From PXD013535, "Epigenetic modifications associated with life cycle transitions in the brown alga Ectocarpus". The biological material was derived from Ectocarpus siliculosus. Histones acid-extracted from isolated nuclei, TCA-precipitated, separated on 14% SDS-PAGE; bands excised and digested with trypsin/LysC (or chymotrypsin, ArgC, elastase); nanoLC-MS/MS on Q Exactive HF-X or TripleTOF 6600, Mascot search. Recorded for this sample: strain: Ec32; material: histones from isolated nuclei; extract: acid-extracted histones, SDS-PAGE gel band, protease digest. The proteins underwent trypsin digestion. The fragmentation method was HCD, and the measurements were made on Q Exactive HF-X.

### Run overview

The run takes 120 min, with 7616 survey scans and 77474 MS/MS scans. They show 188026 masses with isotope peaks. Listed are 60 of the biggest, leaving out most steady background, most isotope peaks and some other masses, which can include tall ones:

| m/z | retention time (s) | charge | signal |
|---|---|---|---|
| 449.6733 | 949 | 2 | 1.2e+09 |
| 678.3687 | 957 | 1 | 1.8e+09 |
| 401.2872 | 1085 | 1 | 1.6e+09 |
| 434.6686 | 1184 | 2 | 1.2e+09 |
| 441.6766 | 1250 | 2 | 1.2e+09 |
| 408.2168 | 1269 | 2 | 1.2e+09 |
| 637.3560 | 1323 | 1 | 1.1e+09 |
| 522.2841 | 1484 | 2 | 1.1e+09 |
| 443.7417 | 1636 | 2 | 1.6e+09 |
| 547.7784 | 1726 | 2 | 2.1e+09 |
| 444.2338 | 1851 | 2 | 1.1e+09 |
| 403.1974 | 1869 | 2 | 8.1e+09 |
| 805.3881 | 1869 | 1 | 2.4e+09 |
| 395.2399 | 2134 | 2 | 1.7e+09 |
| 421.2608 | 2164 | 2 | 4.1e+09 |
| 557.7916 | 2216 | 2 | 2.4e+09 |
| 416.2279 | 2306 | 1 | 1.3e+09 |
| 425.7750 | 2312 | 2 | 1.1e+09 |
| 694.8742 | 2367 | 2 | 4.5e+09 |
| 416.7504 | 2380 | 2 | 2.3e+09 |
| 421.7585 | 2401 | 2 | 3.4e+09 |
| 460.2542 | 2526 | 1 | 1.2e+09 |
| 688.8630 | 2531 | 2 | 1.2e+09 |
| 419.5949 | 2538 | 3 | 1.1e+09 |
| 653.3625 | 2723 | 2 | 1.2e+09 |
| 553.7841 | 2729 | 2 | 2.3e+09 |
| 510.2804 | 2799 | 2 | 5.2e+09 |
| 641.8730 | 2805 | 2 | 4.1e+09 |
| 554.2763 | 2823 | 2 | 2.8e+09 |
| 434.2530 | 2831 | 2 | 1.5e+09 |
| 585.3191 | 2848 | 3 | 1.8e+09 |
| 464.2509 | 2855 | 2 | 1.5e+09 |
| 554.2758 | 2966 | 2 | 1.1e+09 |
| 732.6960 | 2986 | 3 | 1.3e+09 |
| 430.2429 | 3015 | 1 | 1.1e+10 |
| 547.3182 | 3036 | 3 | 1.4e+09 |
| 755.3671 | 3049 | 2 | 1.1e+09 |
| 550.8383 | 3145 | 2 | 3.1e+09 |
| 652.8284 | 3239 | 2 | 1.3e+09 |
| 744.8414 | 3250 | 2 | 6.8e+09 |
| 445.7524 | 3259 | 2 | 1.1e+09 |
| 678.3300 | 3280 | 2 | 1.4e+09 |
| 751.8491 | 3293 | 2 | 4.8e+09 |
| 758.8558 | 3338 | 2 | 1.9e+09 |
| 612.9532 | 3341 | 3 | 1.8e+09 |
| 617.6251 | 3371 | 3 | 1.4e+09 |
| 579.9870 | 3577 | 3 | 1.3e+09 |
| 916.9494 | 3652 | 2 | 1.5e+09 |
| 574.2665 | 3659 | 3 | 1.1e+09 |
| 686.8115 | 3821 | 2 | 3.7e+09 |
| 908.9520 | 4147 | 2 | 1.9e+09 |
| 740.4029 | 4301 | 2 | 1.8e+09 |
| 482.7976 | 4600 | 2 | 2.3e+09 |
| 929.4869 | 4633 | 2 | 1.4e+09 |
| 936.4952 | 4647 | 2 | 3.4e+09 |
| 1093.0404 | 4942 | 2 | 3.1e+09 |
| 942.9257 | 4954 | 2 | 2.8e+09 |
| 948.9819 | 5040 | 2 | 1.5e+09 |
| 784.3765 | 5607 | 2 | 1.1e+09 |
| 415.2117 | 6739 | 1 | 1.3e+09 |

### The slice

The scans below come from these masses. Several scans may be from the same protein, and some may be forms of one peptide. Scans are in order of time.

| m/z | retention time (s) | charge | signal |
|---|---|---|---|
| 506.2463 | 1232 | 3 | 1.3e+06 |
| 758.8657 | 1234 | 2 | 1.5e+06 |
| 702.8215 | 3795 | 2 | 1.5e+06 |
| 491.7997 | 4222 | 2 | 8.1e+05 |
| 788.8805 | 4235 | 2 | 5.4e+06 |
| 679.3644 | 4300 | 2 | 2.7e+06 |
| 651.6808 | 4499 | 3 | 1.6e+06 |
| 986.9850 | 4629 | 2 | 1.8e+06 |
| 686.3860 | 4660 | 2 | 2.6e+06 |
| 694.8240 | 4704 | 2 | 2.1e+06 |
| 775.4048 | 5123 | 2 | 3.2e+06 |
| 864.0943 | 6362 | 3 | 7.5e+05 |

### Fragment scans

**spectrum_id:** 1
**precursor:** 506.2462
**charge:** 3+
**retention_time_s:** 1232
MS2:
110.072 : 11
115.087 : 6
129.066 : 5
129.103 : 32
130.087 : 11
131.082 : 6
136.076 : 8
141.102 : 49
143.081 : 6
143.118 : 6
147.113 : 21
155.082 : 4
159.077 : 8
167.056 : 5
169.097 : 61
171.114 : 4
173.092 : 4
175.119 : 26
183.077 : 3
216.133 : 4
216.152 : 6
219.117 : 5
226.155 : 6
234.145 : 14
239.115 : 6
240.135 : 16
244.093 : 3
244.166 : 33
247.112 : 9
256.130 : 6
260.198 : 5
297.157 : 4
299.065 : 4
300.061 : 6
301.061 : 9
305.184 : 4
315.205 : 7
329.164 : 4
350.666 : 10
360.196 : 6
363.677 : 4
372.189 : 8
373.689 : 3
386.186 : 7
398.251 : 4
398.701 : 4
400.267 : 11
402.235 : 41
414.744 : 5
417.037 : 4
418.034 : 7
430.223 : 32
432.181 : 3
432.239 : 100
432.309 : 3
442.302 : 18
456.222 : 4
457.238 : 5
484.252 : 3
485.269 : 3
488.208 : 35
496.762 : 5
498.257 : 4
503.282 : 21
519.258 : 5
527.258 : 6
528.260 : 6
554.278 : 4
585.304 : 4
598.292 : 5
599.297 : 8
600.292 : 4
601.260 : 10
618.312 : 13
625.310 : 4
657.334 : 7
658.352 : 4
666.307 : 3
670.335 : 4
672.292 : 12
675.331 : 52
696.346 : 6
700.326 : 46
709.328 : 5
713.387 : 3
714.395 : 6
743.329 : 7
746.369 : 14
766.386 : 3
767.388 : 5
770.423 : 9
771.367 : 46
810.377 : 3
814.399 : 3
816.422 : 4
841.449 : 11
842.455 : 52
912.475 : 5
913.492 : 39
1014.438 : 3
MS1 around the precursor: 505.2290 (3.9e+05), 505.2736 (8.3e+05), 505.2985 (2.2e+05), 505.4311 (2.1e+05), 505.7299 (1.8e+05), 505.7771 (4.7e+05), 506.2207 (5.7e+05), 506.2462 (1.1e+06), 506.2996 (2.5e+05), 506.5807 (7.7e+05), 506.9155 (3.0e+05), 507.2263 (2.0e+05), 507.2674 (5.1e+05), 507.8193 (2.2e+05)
Ion assignments: y1 147.113 | y2 234.145 | y3 305.184 | y4 402.235 | y5 503.282 | y6 618.312 | y7 675.331 | y8 746.369 | y8++ 373.689 | y14++ 709.328 | b2 171.114 | b5 585.304 | b6 700.326 | b6++ 350.666 | b7 771.367 | b7++ 386.186 | b10 1014.438 | y1-H2O 129.103 | y1-NH3 130.087 | y2-H2O 216.133 | y5-H2O 485.269 | y6-H2O 600.292 | y7-H2O++ 329.164 | a2 143.118 | int(AGD) 244.093 | int(PAS) 256.130
Match: VAREEDAAGDTPASK
Est. probability: 0.99
From: RRM domain-containing protein (Esi_0042_0051, D7G0W6)

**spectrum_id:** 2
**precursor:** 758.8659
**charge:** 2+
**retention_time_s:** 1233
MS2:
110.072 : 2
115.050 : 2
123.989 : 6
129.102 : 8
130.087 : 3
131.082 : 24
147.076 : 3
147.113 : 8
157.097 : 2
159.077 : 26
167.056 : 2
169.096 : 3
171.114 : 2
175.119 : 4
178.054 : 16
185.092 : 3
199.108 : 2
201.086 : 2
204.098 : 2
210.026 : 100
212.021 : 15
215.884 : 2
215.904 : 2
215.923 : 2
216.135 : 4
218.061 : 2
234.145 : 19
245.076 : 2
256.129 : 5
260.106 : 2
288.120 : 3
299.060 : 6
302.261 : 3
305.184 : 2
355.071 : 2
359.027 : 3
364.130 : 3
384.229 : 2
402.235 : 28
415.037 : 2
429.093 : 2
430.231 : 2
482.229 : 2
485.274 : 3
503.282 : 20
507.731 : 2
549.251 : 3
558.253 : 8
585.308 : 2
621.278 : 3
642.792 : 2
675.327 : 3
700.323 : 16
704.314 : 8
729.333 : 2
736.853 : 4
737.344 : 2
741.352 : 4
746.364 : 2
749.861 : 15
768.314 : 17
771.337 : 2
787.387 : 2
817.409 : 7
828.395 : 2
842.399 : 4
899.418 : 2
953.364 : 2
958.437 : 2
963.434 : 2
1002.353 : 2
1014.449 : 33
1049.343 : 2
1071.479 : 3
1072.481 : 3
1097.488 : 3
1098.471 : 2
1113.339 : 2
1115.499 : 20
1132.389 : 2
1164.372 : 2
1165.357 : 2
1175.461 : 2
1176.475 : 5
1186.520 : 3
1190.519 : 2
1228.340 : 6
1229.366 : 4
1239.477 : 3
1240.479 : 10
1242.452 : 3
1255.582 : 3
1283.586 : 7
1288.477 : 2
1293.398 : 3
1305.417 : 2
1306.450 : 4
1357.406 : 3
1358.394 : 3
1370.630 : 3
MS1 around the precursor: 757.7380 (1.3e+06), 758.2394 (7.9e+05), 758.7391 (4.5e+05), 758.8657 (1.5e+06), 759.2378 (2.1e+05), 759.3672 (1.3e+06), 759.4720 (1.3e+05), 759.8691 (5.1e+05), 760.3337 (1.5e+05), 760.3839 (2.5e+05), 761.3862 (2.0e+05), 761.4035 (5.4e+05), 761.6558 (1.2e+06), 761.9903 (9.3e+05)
The same neutral mass as scan 1, at another charge and at about the same time. Recurring here: that scan's b10, y1, y2, y3, y4, y5, y7 and y8.
Ion assignments: y1 147.113 | y2 234.145 | y3 305.184 | y4 402.235 | y5 503.282 | y7 675.327 | y8 746.364 | y9 817.409 | y12 1190.519 | b2 171.114 | b5 585.308 | b6 700.323 | b8 842.399 | b9 899.418 | b10 1014.449 | b10++ 507.731 | b11 1115.499 | b11++ 558.253 | b13 1283.586 | b14 1370.630 | y1-H2O 129.102 | y1-NH3 130.087 | y2-H2O 216.135 | y4-H2O 384.229 | y5-H2O 485.274 | y8-NH3 729.333 | b11-H2O 1097.488 | b11-NH3 1098.471 | b11-H2O++ 549.251 | parent-H2O++ 749.861 | int(PAS) 256.129
Match: VAREEDAAGDTPASK
Est. probability: 0.99
From: RRM domain-containing protein (Esi_0042_0051, D7G0W6)

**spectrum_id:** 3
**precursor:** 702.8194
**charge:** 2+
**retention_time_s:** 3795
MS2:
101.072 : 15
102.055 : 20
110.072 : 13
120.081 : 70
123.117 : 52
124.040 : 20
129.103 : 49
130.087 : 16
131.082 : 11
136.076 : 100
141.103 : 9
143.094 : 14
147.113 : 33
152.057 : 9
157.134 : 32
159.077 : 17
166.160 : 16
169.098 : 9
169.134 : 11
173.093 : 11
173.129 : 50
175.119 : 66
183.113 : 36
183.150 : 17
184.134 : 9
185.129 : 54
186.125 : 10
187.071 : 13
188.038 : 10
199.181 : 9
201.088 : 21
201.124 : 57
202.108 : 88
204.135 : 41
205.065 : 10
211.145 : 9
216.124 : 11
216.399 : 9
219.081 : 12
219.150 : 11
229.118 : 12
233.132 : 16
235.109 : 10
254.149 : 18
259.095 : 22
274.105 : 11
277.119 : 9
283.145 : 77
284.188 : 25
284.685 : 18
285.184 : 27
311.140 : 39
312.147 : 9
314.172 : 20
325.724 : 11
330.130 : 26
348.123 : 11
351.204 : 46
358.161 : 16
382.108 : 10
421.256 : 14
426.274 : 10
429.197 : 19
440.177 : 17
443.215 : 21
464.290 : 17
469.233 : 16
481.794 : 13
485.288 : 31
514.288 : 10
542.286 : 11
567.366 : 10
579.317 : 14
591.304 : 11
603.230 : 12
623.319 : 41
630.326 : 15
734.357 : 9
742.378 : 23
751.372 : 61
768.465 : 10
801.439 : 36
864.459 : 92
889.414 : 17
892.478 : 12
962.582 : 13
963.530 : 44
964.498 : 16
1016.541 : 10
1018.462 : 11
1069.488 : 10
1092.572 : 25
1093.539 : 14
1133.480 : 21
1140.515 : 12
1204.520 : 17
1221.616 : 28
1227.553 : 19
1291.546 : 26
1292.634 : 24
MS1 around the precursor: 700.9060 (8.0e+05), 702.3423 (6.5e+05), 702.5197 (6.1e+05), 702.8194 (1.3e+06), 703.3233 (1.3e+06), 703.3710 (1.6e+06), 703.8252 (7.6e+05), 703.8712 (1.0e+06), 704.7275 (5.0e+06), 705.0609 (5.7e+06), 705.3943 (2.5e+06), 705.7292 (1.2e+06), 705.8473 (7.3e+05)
Ion assignments: y1 147.113 | y2 204.135 | y3 351.204 | y4 464.290 | y5 579.317 | y6 742.378 | y7 889.414 | y8 1018.462 | y9 1133.480 | y10 1204.520 | y11 1291.546 | b2 201.124 | y1-H2O 129.103 | y1-NH3 130.087 | y2-H2O 186.125 | y9-CH4SO 1069.488 | y11-CH4SO 1227.553 | b2-H2O 183.113 | b3-H2O 254.149 | a2 173.129 | int(SAD) 274.105 | Imm-E 102.055 | Imm-F 120.081 | Imm-Y 136.076
Match: ISADEM(+15.99)YDIFGK
Est. probability: 0.99
From: RRM domain-containing protein (Esi_0042_0051, D7G0W6)

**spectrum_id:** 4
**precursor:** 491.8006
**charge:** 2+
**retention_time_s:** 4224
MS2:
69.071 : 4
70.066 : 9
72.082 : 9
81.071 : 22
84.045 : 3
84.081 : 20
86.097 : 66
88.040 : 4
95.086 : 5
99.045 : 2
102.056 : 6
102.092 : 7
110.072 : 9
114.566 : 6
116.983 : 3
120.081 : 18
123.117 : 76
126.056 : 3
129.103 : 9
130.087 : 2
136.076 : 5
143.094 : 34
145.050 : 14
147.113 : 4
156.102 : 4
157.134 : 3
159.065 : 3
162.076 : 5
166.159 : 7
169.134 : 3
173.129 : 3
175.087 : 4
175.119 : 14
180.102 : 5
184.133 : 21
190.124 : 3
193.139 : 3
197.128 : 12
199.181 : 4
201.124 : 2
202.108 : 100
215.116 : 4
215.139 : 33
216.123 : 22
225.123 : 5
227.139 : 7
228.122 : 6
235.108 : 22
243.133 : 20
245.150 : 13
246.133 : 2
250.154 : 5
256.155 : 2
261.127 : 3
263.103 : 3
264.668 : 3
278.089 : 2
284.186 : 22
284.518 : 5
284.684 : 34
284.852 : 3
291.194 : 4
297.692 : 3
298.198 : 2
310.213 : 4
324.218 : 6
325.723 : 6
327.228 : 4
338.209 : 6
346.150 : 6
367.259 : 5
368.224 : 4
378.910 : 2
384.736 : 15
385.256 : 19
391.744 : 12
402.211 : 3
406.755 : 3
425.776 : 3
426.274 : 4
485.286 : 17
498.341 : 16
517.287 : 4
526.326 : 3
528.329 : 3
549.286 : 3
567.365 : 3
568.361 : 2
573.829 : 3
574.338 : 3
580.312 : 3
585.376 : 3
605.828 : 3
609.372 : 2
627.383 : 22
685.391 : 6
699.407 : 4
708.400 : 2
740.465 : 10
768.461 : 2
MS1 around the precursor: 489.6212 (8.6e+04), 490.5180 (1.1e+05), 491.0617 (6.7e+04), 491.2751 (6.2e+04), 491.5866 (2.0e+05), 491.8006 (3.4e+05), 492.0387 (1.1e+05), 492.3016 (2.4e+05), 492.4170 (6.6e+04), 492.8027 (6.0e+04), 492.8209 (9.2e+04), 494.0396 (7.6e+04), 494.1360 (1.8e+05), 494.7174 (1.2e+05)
Ion assignments: y1 175.119 | y3 385.256 | y4 498.341 | y5 627.383 | y6 740.465 | b2 243.133 | y5-H2O 609.372 | b2-H2O 225.123 | b3-H2O 338.209 | a1 102.056 | a2 215.139 | Imm-P 70.066 | Imm-E-H2O 84.045 | Imm-L/I 86.097
Match: ELIELPLR
Est. probability: 0.99
From: Flagellar associated protein (Esi_0014_0217, D8LF27)

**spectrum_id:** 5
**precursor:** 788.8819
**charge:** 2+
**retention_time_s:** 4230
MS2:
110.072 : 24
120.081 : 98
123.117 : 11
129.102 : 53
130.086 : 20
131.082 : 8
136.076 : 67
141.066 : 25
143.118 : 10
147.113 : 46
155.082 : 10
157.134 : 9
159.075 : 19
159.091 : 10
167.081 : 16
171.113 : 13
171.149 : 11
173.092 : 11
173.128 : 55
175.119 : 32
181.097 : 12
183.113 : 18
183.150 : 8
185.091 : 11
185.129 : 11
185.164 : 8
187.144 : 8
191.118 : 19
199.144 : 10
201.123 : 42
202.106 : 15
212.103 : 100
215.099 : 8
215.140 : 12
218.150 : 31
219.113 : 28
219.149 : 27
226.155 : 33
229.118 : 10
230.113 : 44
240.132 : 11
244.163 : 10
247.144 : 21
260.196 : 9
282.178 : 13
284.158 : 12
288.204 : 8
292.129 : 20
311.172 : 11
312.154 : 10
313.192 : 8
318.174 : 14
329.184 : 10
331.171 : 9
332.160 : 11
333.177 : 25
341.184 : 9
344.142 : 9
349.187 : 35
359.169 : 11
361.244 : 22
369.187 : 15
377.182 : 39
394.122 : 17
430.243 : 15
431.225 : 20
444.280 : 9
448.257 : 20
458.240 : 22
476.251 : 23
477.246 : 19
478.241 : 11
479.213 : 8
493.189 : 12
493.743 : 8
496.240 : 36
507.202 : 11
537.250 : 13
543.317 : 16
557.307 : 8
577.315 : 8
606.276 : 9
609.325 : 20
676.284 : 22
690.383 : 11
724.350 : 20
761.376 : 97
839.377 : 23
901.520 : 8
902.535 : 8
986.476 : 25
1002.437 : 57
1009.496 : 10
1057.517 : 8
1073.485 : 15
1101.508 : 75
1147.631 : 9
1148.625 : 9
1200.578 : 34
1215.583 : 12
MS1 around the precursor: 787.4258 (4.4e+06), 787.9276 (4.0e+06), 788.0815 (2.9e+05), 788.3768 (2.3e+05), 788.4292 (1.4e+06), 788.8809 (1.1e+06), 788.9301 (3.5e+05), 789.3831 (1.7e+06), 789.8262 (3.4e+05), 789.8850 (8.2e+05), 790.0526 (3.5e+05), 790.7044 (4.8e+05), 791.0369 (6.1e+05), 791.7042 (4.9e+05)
Ion assignments: y1 147.113 | y2 218.150 | y3 333.177 | y4 496.240 | y5 609.325 | y6 724.350 | y7 839.377 | y8 1002.437 | y9 1101.508 | y10 1200.578 | b2 159.075 | b3 230.113 | b4 377.182 | b5 476.251 | y1-H2O 129.102 | y1-NH3 130.086 | y2-NH3 201.123 | y4-NH3 479.213 | b2-H2O 141.066 | b3-H2O 212.103 | b4-H2O 359.169 | b5-H2O 458.240 | b6-H2O 557.307 | a2 131.082 | a4 349.187 | a5 448.257 | int(TA-H2O) 155.082 | int(VV-CO) 171.149 | int(TA) 173.092 | int(AF-CO) 191.118 | int(VV) 199.144 | int(AF) 219.113 | int(FV-CO) 219.149 | int(DI) 229.118 | int(FV) 247.144 | int(DDI) 344.142 | int(YDD) 394.122 | Imm-F 120.081 | Imm-Y 136.076
Match: GTAFVVYDDIYDAK
Est. probability: 0.99
From: RRM domain-containing protein (Esi_0042_0051, D7G0W6)

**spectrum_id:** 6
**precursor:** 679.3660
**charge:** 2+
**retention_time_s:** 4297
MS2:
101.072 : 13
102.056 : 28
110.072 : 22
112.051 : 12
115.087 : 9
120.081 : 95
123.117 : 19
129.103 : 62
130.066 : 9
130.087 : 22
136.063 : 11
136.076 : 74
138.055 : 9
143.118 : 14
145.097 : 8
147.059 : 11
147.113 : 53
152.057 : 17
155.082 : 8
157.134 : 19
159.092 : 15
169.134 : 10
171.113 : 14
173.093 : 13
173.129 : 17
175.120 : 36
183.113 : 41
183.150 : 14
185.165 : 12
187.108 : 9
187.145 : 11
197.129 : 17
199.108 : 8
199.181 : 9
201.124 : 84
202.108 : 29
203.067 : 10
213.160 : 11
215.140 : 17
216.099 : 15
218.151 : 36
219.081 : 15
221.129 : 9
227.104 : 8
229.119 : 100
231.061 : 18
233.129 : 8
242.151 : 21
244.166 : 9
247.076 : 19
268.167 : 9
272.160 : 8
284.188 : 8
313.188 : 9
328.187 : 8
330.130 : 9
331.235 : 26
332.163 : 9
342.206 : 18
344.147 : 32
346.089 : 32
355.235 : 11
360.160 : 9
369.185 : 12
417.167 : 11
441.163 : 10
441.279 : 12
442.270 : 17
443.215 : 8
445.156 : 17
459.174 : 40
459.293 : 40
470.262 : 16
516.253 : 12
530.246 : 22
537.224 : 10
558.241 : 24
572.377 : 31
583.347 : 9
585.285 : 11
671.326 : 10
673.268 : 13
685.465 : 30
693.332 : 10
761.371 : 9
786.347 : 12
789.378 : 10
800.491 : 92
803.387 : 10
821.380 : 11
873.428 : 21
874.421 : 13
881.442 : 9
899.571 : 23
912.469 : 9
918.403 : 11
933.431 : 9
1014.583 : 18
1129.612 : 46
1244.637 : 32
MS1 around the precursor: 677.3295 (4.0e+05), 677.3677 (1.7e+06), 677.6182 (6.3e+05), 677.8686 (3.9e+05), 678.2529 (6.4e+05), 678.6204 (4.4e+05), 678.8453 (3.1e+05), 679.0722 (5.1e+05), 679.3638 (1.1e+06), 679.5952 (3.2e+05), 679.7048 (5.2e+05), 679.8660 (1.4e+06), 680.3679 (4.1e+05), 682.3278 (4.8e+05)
Ion assignments: y1 147.113 | y2 218.151 | y3 331.235 | y4 459.293 | y5 572.377 | y6 685.465 | y7 800.491 | y9 1014.583 | y10 1129.612 | y11 1244.637 | b2 229.119 | b3 344.147 | b4 459.174 | b5 558.241 | b6 673.268 | b7 786.347 | y1-H2O 129.103 | y1-NH3 130.087 | y4-NH3 442.270 | y8-H2O++ 441.279 | b4-H2O 441.163 | a2 201.124 | a5 530.246 | int(QIA) 313.188 | int(VDL) 328.187 | int(DDV) 330.130 | int(DLI) 342.206 | int(DDD) 346.089 | int(LIQ) 355.235 | int(DVDL) 443.215 | int(DDDV) 445.156 | int(DLIQ) 470.262 | Imm-Q 101.072
Match: LDDDVDLIQIAK
Est. probability: 0.99
From: Flagellar associated protein (Esi_0014_0217, D8LF27)

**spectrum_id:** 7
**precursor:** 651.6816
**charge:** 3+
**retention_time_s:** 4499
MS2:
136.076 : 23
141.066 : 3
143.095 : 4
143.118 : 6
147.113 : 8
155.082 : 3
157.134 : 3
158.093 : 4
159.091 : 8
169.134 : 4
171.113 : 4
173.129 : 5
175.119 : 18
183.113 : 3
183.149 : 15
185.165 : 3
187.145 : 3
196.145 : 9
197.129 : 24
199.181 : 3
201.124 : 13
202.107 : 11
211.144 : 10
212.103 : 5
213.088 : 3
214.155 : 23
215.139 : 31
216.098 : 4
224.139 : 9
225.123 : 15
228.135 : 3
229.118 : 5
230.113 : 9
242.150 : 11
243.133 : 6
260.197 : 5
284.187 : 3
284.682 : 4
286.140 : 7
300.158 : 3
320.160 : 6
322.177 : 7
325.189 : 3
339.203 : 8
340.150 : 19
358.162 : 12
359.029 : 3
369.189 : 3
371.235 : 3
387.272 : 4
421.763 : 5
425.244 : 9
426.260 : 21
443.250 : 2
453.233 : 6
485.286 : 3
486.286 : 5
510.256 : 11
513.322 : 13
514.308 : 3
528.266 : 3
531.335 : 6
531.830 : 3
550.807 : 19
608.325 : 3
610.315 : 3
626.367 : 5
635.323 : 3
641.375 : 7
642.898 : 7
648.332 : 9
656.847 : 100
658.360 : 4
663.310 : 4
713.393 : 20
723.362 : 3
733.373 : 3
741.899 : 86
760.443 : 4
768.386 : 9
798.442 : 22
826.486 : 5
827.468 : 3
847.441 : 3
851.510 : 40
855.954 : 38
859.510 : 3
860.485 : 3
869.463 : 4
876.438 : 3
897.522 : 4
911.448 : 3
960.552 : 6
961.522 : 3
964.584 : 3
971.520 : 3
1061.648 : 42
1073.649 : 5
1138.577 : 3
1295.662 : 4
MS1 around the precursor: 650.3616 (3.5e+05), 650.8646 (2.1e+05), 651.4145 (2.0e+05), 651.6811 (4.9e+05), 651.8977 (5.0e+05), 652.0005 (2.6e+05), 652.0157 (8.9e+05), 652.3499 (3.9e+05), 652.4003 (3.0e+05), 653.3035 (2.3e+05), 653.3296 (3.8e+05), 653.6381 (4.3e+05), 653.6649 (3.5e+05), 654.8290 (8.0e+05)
Ion assignments: y1 175.119 | y3 387.272 | y7++ 421.763 | y8++ 486.286 | y9++ 550.807 | y10++ 608.325 | y11++ 656.847 | y12++ 713.393 | y13++ 741.899 | y14++ 798.442 | y15++ 855.954 | b2 243.133 | b3 358.162 | b5 528.266 | y1-NH3 158.093 | y11-NH3 1295.662 | y11-NH3++ 648.332 | y15-NH3++ 847.441 | b2-H2O 225.123 | b3-H2O 340.150 | b4-H2O 453.233 | b5-H2O 510.256 | a2 215.139 | int(IG-CO) 143.118 | int(IG) 171.113 | int(IP-CO) 183.149 | int(LD-CO) 201.124 | int(IP) 211.144 | int(PD) 213.088 | int(LD) 229.118 | int(DIG) 286.140
Match: ELDIGIPDEEGRLEVLR
Est. probability: 0.99
From: Flagellar associated protein (Esi_0014_0217, D8LF27)

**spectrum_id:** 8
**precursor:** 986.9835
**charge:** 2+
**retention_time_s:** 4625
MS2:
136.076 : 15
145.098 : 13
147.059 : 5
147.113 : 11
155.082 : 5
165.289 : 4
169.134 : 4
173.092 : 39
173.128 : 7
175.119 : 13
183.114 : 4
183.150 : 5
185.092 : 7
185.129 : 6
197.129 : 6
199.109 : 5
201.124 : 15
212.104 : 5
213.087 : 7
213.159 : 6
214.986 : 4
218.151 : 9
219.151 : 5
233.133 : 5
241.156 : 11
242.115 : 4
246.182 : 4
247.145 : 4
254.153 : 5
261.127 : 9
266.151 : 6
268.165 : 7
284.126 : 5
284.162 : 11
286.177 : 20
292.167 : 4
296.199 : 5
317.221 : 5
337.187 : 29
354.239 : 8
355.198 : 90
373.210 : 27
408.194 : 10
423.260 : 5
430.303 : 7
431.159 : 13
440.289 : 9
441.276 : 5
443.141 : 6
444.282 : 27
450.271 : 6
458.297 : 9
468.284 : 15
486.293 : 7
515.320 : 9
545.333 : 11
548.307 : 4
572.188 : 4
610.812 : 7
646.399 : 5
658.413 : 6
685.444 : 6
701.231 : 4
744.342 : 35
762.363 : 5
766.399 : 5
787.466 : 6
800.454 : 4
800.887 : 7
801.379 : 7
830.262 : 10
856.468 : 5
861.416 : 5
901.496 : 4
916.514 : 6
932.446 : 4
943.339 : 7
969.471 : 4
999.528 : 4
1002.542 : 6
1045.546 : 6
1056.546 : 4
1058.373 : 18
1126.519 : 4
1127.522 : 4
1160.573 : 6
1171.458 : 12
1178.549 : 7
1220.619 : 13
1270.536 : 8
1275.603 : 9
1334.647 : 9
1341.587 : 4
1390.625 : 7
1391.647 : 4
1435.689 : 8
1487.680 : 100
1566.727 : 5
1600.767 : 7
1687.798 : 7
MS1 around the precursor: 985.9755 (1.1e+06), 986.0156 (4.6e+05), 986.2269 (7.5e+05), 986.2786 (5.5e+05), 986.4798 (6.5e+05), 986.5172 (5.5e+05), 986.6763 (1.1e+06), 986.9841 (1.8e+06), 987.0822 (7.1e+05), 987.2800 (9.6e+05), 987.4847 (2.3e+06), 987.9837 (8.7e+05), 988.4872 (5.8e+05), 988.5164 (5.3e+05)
Ion assignments: y1 147.113 | y2 218.151 | y3 317.221 | y4 430.303 | y5 545.333 | y6 658.413 | y7 787.466 | y8 916.514 | y9 1045.546 | y10 1160.573 | y11 1275.603 | y12 1390.625 | y13 1487.680 | y13++ 744.342 | y14 1600.767 | y14++ 800.887 | y15 1687.798 | b2 173.092 | b3 286.177 | b4 373.210 | b5 486.293 | y2-NH3 201.124 | b2-H2O 155.082 | b3-H2O 268.165 | b4-H2O 355.198 | b5-H2O 468.284 | a2 145.098 | a5 458.297 | int(PD-CO) 185.092 | int(AL) 185.129 | int(PD) 213.087 | int(LV) 213.159 | int(PDDD) 443.141 | int(PDDDE) 572.188 | int(PDDDEE) 701.231
Match: TALSLPDDDEEEIDLVAK
Est. probability: 0.99
From: Flagellar associated protein (Esi_0014_0217, D8LF27)

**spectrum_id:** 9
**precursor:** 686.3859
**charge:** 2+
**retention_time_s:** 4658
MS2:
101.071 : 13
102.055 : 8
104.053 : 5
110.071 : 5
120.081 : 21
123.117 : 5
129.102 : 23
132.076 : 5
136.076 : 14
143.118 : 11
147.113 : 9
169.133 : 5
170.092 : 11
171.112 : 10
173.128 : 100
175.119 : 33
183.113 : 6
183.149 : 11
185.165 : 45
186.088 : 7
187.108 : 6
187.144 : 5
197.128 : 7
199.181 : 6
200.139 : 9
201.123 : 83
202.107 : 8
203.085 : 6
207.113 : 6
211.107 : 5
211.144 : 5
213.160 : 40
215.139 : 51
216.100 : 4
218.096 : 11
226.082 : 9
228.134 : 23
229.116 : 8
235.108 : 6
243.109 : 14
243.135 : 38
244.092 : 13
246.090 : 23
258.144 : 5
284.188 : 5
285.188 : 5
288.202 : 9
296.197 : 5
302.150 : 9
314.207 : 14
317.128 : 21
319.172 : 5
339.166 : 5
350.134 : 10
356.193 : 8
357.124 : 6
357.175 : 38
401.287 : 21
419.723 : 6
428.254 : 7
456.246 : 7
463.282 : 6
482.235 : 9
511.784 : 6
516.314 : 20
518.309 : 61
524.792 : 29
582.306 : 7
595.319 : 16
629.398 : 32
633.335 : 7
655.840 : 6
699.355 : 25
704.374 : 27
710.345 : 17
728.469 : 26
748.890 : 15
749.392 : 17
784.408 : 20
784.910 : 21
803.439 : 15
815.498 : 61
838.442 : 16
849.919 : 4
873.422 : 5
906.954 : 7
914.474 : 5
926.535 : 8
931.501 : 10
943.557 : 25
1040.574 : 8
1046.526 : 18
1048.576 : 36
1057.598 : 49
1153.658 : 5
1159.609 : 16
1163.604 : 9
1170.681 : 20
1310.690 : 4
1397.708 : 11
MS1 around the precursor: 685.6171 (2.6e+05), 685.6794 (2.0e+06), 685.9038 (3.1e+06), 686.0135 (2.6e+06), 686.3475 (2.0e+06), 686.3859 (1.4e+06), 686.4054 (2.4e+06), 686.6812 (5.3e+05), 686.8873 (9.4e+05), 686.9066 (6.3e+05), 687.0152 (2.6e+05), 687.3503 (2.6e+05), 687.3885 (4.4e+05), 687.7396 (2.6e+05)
Ion assignments: y1 175.119 | y4 518.309 | y5 633.335 | y6 704.374 | y7 803.439 | y8 931.501 | y9 1046.526 | y10 1159.609 | b2 213.160 | y8-NH3 914.474 | a2 185.165 | Imm-Q 101.071 | Imm-F 120.081
Match: LVLDQVADPFVR
Est. probability: 0.99
From: C2H2-type domain-containing protein (Esi_0289_0007, D7FV52)
Probable co-eluting peptide: LENMAVSFDPIKDIYSGR (3+, m/z 685.68): b2 243.135 | y3 319.172 | b3 357.175 | y4 482.235 | y5 595.319 | y6 710.345 | y7 838.442 | y9 1048.576 | y10 1163.604 | y12 1397.708

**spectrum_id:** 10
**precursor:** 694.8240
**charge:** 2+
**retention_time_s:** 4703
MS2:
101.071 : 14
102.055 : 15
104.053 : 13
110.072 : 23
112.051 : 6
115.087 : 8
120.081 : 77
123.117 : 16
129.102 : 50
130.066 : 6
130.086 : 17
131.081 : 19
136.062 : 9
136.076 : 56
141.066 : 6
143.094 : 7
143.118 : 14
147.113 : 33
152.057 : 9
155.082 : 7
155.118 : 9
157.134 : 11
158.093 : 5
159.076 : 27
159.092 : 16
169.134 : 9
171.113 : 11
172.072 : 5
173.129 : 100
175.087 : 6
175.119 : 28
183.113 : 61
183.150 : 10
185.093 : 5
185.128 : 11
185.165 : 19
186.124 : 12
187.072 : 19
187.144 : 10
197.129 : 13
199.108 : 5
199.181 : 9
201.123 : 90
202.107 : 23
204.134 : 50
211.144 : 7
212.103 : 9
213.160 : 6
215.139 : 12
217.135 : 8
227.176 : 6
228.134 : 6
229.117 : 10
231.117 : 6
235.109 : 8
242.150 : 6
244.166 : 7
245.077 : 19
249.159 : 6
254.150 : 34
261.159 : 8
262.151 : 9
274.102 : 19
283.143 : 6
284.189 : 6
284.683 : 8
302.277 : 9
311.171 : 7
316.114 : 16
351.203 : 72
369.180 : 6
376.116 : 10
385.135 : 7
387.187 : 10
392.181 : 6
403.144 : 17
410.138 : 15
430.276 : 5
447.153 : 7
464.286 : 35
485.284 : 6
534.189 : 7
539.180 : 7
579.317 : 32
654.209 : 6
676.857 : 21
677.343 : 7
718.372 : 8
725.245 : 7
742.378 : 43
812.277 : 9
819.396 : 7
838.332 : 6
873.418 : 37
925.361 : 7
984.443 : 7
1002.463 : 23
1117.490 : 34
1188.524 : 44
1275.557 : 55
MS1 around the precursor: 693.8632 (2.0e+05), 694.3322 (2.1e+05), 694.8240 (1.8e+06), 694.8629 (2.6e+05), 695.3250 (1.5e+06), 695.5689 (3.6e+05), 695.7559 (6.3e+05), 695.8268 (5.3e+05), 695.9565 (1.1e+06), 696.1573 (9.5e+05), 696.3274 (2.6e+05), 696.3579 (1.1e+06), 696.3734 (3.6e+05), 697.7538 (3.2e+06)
Compared with scan 3, this peptide measures about 15.99 Da lighter. Recurring here: that scan's b2, y1, y2, y3, y4, y5 and y6. Shifted by that mass: scan 3's y7 to 873.418, y8 to 1002.463, y9 to 1117.490, y10 to 1188.524, y11 to 1275.557.
Ion assignments: y1 147.113 | y2 204.134 | y3 351.203 | y4 464.286 | y5 579.317 | y6 742.378 | y7 873.418 | y8 1002.463 | y9 1117.490 | y10 1188.524 | y11 1275.557 | b2 201.123 | b4 387.187 | b8 925.361 | y1-H2O 129.102 | y1-NH3 130.086 | y2-H2O 186.124 | y8-H2O 984.443 | b2-H2O 183.113 | b3-H2O 254.150 | b4-H2O 369.180 | a2 173.129 | a3 244.166 | int(SA-CO) 131.081 | int(SA-H2O) 141.066 | int(SA) 159.076 | int(AD) 187.072 | int(DI) 229.117 | int(DE) 245.077 | int(IF) 261.159 | int(SAD) 274.102 | int(ADE) 316.114 | int(DEM) 376.116 | int(YDI) 392.181 | int(SADE) 403.144 | int(MYD) 410.138 | int(ADEM) 447.153 | int(DEMY) 539.180 | Imm-E 102.055 | Imm-M 104.053 | Imm-F 120.081 | Imm-Y 136.076
Match: ISADEMYDIFGK
Est. probability: 0.99
From: RRM domain-containing protein (Esi_0042_0051, D7G0W6)

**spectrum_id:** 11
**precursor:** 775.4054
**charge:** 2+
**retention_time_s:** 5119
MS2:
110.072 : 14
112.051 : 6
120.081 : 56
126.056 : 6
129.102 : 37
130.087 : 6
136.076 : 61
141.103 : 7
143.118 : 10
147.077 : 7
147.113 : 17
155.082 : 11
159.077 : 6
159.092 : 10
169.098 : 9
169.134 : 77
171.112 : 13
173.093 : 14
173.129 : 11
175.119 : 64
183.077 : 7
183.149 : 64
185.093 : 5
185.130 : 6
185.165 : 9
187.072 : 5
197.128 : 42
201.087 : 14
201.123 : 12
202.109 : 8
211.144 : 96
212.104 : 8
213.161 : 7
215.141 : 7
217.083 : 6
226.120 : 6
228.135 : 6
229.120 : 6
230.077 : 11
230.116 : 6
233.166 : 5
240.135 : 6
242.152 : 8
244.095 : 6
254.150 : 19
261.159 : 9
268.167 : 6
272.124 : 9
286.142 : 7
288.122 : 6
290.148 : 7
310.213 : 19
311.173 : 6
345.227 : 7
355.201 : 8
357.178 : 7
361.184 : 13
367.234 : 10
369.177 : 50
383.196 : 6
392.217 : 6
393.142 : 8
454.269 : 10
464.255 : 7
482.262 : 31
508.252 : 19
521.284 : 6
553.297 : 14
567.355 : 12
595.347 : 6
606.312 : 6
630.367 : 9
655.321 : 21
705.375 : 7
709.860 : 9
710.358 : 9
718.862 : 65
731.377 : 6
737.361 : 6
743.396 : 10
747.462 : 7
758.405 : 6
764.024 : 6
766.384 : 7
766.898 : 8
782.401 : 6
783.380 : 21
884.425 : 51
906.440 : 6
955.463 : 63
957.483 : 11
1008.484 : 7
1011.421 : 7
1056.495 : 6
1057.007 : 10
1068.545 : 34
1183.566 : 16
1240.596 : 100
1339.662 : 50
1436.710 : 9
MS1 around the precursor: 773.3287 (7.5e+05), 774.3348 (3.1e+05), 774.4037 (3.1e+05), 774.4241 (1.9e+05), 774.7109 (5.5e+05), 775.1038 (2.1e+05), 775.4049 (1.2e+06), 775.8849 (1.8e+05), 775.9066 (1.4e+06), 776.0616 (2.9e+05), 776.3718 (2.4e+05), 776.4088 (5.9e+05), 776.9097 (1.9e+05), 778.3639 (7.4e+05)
Ion assignments: y1 175.119 | y2 290.148 | y3 361.184 | y4 508.252 | y5 655.321 | y6 783.380 | y7 884.425 | y8 955.463 | y9 1068.545 | y10 1183.566 | y11 1240.596 | y12 1339.662 | y13 1436.710 | y13++ 718.862 | b2 211.144 | b3 310.213 | b4 367.234 | b5 482.262 | b6 595.347 | y13-H2O++ 709.860 | b5-H2O 464.255 | a2 183.149 | a5 454.269 | parent-NH3++ 766.898 | int(AT-H2O) 155.082 | int(AD-CO) 159.077 | int(PV-CO) 169.134 | int(AT) 173.093 | int(LA) 185.130 | int(AD) 187.072 | int(PV) 197.128 | int(DL-CO) 201.123 | int(TQ-H2O) 212.104 | int(DL) 229.120 | int(TQ) 230.116 | int(PVG) 254.150 | int(VGD) 272.124 | int(GDL) 286.142 | int(GDLA) 357.178 | int(PVGD) 369.177 | int(PVGDLA) 553.297 | Imm-F 120.081 | y13-H2O++ M+1 710.358
Match: LPVGDLATQFFADR
Est. probability: 0.99
From: T-complex protein 1 subunit eta (Esi_0054_0062, D7G400)

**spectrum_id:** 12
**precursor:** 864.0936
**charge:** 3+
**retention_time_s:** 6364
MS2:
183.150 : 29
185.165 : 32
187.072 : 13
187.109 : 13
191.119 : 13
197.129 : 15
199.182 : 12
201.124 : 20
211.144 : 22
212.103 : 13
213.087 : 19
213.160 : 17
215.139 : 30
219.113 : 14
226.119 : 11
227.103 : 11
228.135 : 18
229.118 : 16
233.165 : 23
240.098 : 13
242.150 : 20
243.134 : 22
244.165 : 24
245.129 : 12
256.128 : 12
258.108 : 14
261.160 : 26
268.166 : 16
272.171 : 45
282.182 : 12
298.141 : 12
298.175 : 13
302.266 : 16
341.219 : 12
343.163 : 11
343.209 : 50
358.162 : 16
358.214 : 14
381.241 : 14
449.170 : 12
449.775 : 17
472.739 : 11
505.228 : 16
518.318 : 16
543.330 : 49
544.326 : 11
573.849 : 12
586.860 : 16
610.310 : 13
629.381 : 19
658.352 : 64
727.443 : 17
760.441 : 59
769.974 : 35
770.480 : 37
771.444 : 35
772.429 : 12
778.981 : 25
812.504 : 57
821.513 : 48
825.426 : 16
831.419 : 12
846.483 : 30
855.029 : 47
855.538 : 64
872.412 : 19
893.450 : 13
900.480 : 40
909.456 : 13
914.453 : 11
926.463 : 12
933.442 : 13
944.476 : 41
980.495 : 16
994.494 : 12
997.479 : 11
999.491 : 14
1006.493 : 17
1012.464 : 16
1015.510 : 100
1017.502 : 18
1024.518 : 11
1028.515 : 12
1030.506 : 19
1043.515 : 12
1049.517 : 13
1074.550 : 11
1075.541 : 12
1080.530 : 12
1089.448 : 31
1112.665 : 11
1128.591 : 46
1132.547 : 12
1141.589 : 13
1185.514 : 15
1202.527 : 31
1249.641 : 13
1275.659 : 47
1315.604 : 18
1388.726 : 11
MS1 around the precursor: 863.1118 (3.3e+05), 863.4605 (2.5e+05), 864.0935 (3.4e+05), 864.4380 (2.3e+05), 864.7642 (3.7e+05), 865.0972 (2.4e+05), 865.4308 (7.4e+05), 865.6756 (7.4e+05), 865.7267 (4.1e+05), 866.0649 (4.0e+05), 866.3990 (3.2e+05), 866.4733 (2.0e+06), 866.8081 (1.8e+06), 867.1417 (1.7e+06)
Ion assignments: y2 272.171 | y3 343.209 | y5 543.330 | y6 658.352 | y7 771.444 | y8 900.480 | y9 1015.510 | y10 1128.591 | y11 1275.659 | y12 1388.726 | b2 219.113 | b4 449.170 | b11 1089.448 | b12 1202.527 | b13 1315.604 | b12-NH3 1185.514 | a2 191.119 | int(SPA) 256.128 | int(PAI) 282.182 | int(IDE) 358.162 | int(FIDE) 505.228
Match: AFDDAEANSPAIIFIDEIDSIAPR
Est. probability: 0.99
From: Flagellar associated protein (Esi_0014_0217, D8LF27)

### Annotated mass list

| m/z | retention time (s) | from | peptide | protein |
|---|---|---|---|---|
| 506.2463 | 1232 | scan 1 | VAREEDAAGDTPASK | RRM domain-containing protein (D7G0W6) |
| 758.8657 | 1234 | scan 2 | VAREEDAAGDTPASK | RRM domain-containing protein (D7G0W6) |
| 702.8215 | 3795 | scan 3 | ISADEM(+15.99)YDIFGK | RRM domain-containing protein (D7G0W6) |
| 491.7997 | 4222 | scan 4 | ELIELPLR | Flagellar associated protein (D8LF27) |
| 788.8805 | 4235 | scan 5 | GTAFVVYDDIYDAK | RRM domain-containing protein (D7G0W6) |
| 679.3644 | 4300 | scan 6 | LDDDVDLIQIAK | Flagellar associated protein (D8LF27) |
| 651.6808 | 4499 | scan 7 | ELDIGIPDEEGRLEVLR | Flagellar associated protein (D8LF27) |
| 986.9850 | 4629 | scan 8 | TALSLPDDDEEEIDLVAK | Flagellar associated protein (D8LF27) |
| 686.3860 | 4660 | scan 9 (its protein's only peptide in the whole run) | LVLDQVADPFVR | C2H2-type domain-containing protein (D7FV52) (rests on one peptide) |
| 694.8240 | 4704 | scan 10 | ISADEMYDIFGK | RRM domain-containing protein (D7G0W6) |
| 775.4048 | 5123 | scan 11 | LPVGDLATQFFADR | T-complex protein 1 subunit eta (D7G400) |
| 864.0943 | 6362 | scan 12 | AFDDAEANSPAIIFIDEIDSIAPR | Flagellar associated protein (D8LF27) |

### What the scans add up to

- Scans 1, 2, 3, 5 and 10: 3 peptides of RRM domain-containing protein (Esi_0042_0051, D7G0W6). These scans cover residues 20-31, 48-61 and 109-123 of its 123 residues.
- Scans 4, 6, 7, 8 and 12: 5 peptides of Flagellar associated protein (Esi_0014_0217, D8LF27). These scans cover residues 144-161, 371-378, 442-465, 519-535 and 543-554 of its 947 residues.